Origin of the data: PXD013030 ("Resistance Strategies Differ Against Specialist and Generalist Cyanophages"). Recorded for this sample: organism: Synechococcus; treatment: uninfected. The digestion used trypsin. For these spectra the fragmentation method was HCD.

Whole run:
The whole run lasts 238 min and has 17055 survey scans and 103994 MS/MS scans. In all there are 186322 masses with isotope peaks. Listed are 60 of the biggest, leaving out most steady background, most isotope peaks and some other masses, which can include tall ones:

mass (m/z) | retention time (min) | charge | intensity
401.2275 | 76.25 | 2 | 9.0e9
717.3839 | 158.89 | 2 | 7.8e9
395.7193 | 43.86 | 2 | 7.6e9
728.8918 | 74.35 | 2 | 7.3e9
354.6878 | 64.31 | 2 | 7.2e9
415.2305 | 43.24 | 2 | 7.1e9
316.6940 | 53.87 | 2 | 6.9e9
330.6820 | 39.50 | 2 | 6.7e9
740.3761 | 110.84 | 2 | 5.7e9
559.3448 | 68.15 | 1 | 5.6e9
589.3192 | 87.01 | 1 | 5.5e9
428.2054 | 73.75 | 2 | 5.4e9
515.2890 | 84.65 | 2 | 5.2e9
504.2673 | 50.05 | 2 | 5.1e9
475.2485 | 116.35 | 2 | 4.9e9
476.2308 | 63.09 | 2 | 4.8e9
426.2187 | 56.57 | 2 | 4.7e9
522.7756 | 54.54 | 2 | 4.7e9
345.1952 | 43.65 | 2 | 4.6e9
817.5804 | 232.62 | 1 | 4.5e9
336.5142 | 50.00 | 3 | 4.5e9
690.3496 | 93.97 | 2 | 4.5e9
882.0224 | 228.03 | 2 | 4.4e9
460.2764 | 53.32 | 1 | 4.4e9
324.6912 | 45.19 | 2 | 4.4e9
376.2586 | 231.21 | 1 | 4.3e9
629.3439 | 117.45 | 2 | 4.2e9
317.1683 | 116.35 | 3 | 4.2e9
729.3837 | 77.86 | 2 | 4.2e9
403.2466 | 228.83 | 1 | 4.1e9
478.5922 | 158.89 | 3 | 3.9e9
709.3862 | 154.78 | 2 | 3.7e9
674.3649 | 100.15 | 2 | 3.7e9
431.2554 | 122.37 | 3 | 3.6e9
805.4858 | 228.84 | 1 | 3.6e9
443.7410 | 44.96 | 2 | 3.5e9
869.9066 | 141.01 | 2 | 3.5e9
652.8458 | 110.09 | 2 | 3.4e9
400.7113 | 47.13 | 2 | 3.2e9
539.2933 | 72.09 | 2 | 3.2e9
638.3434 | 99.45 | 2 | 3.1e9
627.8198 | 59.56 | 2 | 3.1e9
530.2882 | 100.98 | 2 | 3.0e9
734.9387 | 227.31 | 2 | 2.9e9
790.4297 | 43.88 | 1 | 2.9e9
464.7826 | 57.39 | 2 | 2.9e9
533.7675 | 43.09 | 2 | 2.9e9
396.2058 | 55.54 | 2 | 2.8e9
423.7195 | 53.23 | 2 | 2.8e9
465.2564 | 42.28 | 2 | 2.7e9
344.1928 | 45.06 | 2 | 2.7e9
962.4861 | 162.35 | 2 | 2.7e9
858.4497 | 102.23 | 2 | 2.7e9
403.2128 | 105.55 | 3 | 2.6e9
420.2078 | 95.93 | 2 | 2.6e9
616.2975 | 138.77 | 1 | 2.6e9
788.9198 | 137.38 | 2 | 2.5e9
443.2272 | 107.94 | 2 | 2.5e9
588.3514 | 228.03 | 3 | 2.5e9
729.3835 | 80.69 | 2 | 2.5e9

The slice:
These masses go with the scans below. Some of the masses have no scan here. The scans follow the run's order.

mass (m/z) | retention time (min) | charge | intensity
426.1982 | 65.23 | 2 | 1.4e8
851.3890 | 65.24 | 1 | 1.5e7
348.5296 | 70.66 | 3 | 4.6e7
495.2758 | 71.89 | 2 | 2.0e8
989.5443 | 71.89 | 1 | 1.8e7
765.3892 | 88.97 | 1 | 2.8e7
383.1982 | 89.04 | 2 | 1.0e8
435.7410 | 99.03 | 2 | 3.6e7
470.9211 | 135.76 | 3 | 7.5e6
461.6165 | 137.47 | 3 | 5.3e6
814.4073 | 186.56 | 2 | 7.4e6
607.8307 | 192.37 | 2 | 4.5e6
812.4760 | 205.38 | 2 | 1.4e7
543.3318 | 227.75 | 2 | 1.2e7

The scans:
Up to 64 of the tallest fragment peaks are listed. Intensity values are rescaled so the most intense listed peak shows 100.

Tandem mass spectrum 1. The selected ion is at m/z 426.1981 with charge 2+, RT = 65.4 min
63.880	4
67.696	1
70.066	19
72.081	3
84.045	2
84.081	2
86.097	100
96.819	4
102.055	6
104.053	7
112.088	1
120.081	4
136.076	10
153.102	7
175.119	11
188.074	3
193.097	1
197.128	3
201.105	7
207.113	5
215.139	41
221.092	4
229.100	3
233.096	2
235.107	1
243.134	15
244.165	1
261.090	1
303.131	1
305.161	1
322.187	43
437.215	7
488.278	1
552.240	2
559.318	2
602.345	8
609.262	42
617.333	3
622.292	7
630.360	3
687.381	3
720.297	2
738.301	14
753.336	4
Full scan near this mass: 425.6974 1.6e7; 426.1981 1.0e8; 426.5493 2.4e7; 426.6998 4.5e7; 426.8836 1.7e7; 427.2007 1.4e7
Top hit: LEGDDFR
Probability: 99%
Also possible: none
Marked peaks: immonium E-H2O (84.045), immonium L/I (86.097), immonium E (102.055), immonium R-NH3 (112.088), immonium F (120.081), y(1) (175.119), a(2) (215.139), b(2) (243.134), y(2)-NH3 (305.161), y(2) (322.187), y(3) (437.215), y(4) (552.240), y(5) (609.262), y(6)-H2O (720.297), y(6) (738.301)

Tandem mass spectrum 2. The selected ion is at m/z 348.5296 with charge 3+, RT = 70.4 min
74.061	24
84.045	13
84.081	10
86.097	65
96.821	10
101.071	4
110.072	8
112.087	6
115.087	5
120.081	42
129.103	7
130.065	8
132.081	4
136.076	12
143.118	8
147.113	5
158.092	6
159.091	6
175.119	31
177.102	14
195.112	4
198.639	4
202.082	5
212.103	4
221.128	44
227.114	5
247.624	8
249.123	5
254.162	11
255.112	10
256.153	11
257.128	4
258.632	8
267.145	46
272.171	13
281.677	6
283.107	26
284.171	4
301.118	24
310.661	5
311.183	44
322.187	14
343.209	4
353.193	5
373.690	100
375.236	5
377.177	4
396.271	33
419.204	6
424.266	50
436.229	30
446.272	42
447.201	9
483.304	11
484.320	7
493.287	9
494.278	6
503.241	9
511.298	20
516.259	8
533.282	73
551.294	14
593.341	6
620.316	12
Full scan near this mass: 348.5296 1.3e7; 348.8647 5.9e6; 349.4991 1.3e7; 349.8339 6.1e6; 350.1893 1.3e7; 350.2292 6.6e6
Top hit: RPGISPNFR
Probability: 99%
Also possible: none
Marked peaks: immonium L/I (86.097), immonium R-NH3 (112.087), immonium F (120.081), y(1)-NH3 (158.092), y(1) (175.119), PN internal (212.103), b(2) (254.162), b(5)²⁺ (256.153), y(4)-NH3²⁺ (258.632), y(4)²⁺ (267.145), y(5)²⁺ (310.661), b(3) (311.183), y(2) (322.187), a(4) (396.271), y(3)-NH3 (419.204), b(4) (424.266), y(3) (436.229), a(5) (483.304), b(5)-H2O (493.287), b(5) (511.298), y(4)-NH3 (516.259), y(4) (533.282), y(5) (620.316)

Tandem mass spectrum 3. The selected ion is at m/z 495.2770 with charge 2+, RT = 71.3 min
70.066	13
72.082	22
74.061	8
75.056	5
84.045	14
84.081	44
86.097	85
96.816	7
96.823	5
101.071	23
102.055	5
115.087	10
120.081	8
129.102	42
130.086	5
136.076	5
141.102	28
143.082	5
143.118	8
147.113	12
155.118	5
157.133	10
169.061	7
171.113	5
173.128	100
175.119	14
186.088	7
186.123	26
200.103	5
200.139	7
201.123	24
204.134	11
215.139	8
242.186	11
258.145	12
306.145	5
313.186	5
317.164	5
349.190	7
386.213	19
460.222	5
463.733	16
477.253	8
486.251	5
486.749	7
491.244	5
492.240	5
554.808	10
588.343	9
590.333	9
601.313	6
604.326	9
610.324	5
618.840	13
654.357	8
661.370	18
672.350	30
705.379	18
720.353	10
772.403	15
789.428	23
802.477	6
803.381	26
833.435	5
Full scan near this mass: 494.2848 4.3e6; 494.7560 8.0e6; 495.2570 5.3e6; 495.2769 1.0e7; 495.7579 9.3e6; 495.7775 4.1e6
Top hit: TVQAIQAMK
Probability: 99%
Also possible: none
Marked peaks: immonium V (72.082), a(1) (74.061), immonium Q-NH3 (84.045), immonium K-NH3 (84.081), immonium L/I (86.097), immonium Q (101.071), y(1)-H2O (129.102), y(1)-NH3 (130.086), y(1) (147.113), a(2) (173.128), b(2) (201.123), QAI internal (313.186), y(3) (349.190), y(4)-NH3 (460.222), y(4) (477.253), y(5) (590.333), y(6) (661.370), y(7)-NH3 (772.403), y(7) (789.428)

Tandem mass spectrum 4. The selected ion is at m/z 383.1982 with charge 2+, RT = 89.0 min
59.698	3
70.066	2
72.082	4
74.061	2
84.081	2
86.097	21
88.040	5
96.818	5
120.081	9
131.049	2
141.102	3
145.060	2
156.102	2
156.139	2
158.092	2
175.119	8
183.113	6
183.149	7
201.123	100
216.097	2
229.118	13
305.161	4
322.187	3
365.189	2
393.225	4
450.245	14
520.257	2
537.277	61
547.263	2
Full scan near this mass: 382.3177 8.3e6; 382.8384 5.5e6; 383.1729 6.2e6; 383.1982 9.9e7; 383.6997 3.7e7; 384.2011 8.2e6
Top hit: DLSGAFR
Probability: 99%
Also possible: none
Marked peaks: immonium L/I (86.097), a(1) (88.040), immonium F (120.081), SG internal (145.060), y(1)-NH3 (158.092), y(1) (175.119), a(2) (201.123), SGA internal (216.097), b(2) (229.118), y(2)-NH3 (305.161), y(2) (322.187), y(3) (393.225), y(4) (450.245), y(5) (537.277)

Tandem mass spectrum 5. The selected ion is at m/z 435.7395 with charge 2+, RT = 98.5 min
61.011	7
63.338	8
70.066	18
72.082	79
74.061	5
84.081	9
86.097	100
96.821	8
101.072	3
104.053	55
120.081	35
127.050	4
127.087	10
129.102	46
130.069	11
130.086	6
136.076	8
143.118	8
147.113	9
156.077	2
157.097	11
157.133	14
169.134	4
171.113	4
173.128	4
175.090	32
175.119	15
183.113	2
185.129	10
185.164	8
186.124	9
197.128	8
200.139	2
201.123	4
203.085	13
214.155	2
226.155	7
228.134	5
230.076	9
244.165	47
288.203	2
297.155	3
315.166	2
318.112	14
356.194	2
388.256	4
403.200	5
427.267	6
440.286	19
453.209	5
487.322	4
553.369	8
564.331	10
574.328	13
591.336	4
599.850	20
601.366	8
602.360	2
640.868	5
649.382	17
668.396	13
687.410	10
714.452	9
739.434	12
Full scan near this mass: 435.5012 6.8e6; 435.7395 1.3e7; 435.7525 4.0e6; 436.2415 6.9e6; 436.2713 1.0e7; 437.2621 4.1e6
Top hit: MADIPVPK
Probability: 99%
Also possible: none
Marked peaks: immonium P (70.066), immonium V (72.082), immonium K-NH3 (84.081), immonium L/I (86.097), immonium M (104.053), y(1)-H2O (129.102), y(1)-NH3 (130.086), y(1) (147.113), PV-CO internal (169.134), a(2) (175.090), PV internal (197.128), b(2) (203.085), y(2)-H2O (226.155), y(2) (244.165), b(3) (318.112), y(4) (440.286), y(5) (553.369), y(6) (668.396), y(7) (739.434)
Looks chimeric with: GVLNVAAVK, 2+, precursor 435.77. Ions: b(2) (157.097), y(4) (388.256), y(5) (487.322), y(6) (601.366), y(7) (714.452)

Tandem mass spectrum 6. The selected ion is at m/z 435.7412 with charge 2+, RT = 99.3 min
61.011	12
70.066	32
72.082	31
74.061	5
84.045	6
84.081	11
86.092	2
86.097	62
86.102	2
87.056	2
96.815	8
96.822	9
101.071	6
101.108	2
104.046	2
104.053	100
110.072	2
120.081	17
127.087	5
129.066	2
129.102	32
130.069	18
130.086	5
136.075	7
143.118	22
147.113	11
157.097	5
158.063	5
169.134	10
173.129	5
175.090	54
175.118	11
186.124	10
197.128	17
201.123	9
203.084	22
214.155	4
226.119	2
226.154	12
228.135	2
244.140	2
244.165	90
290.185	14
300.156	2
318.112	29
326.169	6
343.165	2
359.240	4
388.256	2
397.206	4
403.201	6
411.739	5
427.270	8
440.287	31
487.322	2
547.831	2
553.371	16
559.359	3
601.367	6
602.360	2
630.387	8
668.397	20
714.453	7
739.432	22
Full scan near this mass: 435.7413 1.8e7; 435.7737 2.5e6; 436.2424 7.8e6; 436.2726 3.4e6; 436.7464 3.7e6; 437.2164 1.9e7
The same precursor as scan 5. Recurring here: that scan's b(2), b(3), y(1), y(2), y(4), y(5), y(6) and y(7).
Top hit: MADIPVPK
Probability: 99%
Also possible: none
Marked peaks: immonium P (70.066), immonium V (72.082), immonium K-NH3 (84.081), immonium L/I (86.097), immonium K (101.108), immonium M (104.053), y(1)-H2O (129.102), y(1)-NH3 (130.086), y(1) (147.113), PV-CO internal (169.134), a(2) (175.090), PV internal (197.128), b(2) (203.084), y(2)-H2O (226.154), y(2) (244.165), ADI internal (300.156), b(3) (318.112), DIP internal (326.169), ADIP internal (397.206), y(4) (440.287), y(5) (553.371), y(6) (668.397), y(7) (739.432)

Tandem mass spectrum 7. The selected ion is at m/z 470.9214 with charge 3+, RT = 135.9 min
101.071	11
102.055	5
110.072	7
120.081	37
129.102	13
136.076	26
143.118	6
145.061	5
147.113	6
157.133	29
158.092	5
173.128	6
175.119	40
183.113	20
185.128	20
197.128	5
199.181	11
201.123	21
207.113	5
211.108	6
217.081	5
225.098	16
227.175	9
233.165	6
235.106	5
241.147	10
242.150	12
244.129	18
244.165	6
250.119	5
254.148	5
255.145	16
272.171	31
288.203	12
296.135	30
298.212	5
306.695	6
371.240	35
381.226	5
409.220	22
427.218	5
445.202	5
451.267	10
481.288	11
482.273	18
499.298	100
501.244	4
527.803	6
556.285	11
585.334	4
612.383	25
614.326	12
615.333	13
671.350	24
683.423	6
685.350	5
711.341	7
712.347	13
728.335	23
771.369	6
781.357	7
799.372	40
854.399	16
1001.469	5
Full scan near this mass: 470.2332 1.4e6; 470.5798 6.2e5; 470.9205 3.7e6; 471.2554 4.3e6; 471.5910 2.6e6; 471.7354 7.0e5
Top hit: SHAIFN[Deamidated]GAIQVPR
Probability: 95%
Also possible: none
Marked peaks: immonium Q (101.071), immonium H (110.072), immonium F (120.081), AI-CO internal (157.133), y(1)-NH3 (158.092), y(1) (175.119), AI internal (185.128), VP internal (197.128), b(2) (225.098), IQ internal (242.150), y(2)-NH3 (255.145), y(2) (272.171), b(3) (296.135), y(5)²⁺ (306.695), y(3) (371.240), a(4) (381.226), b(4) (409.220), y(4)-H2O (481.288), y(4)-NH3 (482.273), y(4) (499.298), b(5) (556.285), y(5) (612.383), y(6) (683.423), b(7) (728.335), b(8)-H2O (781.357), b(8) (799.372)

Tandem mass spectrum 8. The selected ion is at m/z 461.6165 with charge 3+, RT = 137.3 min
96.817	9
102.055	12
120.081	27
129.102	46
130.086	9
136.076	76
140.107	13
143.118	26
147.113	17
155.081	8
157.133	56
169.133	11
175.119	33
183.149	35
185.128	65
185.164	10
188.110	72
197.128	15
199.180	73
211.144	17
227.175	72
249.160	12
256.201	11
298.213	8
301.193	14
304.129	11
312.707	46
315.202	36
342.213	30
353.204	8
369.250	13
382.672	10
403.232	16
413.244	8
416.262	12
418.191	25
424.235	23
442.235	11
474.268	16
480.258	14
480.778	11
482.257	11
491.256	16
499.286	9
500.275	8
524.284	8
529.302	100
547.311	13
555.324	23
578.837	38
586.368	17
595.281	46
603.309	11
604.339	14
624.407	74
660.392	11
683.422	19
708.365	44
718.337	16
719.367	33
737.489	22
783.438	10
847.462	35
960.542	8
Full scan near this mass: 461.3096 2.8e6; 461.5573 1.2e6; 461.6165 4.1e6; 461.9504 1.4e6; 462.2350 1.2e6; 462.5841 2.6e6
Top hit: ILVPIKDLSASAR
Probability: 99%
Also possible: none
Marked peaks: y(1) (175.119), a(2) (199.180), b(2) (227.175), y(10)³⁺ (353.204), y(8)²⁺ (424.235), y(9)²⁺ (480.778), y(5) (491.256), y(10)²⁺ (529.302), y(11)²⁺ (578.837), y(6) (604.339), y(7) (719.367), y(8) (847.462), y(9) (960.542)
Looks chimeric with: AILPVLPAK, 2+, precursor 461.31. Ions: y(1) (147.113), b(2) (185.128), b(3) (298.213), y(3) (315.202), y(6) (624.407), y(7) (737.489)

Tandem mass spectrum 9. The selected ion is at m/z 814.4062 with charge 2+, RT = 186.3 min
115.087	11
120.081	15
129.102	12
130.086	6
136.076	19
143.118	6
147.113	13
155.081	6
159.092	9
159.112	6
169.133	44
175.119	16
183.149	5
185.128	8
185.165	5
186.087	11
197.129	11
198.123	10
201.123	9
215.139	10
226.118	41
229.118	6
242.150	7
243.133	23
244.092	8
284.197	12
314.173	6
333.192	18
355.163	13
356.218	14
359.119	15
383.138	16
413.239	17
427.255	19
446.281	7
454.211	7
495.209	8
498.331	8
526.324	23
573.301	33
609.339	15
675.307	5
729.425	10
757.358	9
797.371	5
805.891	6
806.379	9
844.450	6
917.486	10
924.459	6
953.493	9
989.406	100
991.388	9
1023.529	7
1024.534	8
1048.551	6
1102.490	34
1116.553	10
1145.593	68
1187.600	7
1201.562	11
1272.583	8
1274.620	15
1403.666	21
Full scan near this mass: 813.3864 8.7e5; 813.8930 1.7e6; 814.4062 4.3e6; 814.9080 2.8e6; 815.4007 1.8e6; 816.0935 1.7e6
Top hit: LEIAVLPGC[Carbamidomethyl]PWC[Carbamidomethyl]GR
Probability: 99%
Also possible: none
Marked peaks: immonium W (159.092), y(1) (175.119), a(2) (215.139), b(2) (243.133), IAV internal (284.197), EIA internal (314.173), b(3) (356.218), EIAV internal (413.239), b(4) (427.255), y(8)²⁺ (495.209), a(5) (498.331), b(5) (526.324), y(5) (675.307), prec-NH3²⁺ (805.891), y(8) (989.406), y(9) (1102.490), y(10) (1201.562), y(11) (1272.583)

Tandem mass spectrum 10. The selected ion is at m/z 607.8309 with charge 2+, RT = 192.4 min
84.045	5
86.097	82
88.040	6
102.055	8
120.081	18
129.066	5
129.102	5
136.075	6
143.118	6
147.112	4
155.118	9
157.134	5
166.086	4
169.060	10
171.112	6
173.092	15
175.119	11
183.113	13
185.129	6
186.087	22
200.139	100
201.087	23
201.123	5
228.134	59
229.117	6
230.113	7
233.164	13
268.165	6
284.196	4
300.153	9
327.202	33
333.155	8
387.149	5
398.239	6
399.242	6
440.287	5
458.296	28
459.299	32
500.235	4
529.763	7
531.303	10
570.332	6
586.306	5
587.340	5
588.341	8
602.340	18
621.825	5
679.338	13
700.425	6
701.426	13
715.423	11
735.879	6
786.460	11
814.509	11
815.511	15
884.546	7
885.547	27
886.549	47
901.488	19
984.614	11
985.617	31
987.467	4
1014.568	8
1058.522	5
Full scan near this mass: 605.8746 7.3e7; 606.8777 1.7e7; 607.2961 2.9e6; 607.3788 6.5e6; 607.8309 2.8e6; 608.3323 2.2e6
Top hit: AEIDALAAWVR
Probability: 99%
Also possible: none
Marked peaks: immonium E-H2O (84.045), immonium L/I (86.097), immonium D (88.040), immonium E (102.055), a(2) (173.092), y(1) (175.119), b(2) (201.087), IDA internal (300.153), ALAA internal (327.202), b(5) (500.235), y(4) (531.303), y(5) (602.340), y(6) (715.423), y(7) (786.460), y(8) (901.488), y(9) (1014.568)

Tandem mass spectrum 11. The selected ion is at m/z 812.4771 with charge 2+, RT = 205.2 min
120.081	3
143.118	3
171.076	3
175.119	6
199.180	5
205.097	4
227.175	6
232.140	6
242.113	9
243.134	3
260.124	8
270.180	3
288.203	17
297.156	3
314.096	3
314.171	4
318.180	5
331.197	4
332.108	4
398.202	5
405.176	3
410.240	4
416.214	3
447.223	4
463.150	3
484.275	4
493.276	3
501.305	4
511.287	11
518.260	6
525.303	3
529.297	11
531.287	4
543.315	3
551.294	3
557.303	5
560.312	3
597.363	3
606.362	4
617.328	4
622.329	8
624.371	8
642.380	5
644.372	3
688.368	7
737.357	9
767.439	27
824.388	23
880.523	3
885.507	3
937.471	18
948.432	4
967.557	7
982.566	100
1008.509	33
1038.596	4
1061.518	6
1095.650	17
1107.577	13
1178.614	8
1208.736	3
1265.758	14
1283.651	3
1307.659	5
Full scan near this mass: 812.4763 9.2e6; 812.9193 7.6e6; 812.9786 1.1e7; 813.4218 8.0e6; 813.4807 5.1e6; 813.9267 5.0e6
Top hit: TSAVGLLPGALIGADIR
Probability: 99%
Also possible: none
Marked peaks: b(2)-H2O (171.076), y(1) (175.119), LL-CO internal (199.180), LL internal (227.175), b(3)-H2O (242.113), b(3) (260.124), VGL internal (270.180), y(2) (288.203), b(5)-H2O (398.202), b(5) (416.214), a(6) (501.305), b(6)-H2O (511.287), b(6) (529.297), y(5) (531.287), b(7)-H2O (624.371), b(7) (642.380), y(6) (644.372), y(9) (885.507), y(10) (982.566), y(11) (1095.650), y(12) (1208.736), y(13) (1265.758)

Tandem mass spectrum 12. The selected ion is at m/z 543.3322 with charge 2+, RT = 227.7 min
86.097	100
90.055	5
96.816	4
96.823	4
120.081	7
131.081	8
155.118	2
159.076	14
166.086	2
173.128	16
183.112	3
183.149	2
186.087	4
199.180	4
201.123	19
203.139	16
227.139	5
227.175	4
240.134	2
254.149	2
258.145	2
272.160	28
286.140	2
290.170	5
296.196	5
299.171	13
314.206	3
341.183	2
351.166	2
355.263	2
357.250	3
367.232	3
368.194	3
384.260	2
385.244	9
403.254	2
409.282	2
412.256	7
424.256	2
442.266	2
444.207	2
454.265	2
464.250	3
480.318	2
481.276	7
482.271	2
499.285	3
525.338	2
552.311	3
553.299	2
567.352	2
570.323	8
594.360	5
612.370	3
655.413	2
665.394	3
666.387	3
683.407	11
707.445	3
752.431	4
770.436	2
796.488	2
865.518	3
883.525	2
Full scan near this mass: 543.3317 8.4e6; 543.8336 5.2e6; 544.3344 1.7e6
Top hit: SALIGQLLSLA
Probability: 99%
Also possible: none
Marked peaks: immonium L/I (86.097), y(1) (90.055), a(2) (131.081), b(2) (159.076), LS-CO internal (173.128), LS-H2O internal (183.112), GQ internal (186.087), LI-CO internal (199.180), LS internal (201.123), y(2) (203.139), LI internal (227.175), b(3)-H2O (254.149), b(3) (272.160), y(3) (290.170), LLS-H2O internal (296.196), IGQ internal (299.171), LLS internal (314.206), a(4) (357.250), b(4)-H2O (367.232), b(4) (385.244), y(4) (403.254), LIGQ internal (412.256), b(5)-H2O (424.256), b(5) (442.266), b(6)-H2O (552.311), b(6)-NH3 (553.299), b(6) (570.323), a(7) (655.413), b(7)-H2O (665.394), b(7)-NH3 (666.387), b(7) (683.407), b(8) (796.488), b(9)-H2O (865.518), b(9) (883.525)

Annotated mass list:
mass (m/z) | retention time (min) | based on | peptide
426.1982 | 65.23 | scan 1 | LEGDDFR
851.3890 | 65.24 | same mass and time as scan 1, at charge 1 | LEGDDFR
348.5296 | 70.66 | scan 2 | RPGISPNFR
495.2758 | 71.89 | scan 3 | TVQAIQAMK
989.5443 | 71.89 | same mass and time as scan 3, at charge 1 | TVQAIQAMK
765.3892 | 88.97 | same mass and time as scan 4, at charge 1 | DLSGAFR
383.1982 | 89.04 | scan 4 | DLSGAFR
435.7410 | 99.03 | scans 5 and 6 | MADIPVPK
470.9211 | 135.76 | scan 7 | SHAIFN[Deamidated]GAIQVPR
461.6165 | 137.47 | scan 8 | ILVPIKDLSASAR
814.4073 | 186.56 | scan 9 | LEIAVLPGC[Carbamidomethyl]PWC[Carbamidomethyl]GR
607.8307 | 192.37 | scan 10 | AEIDALAAWVR
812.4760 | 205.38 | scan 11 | TSAVGLLPGALIGADIR
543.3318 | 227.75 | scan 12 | SALIGQLLSLA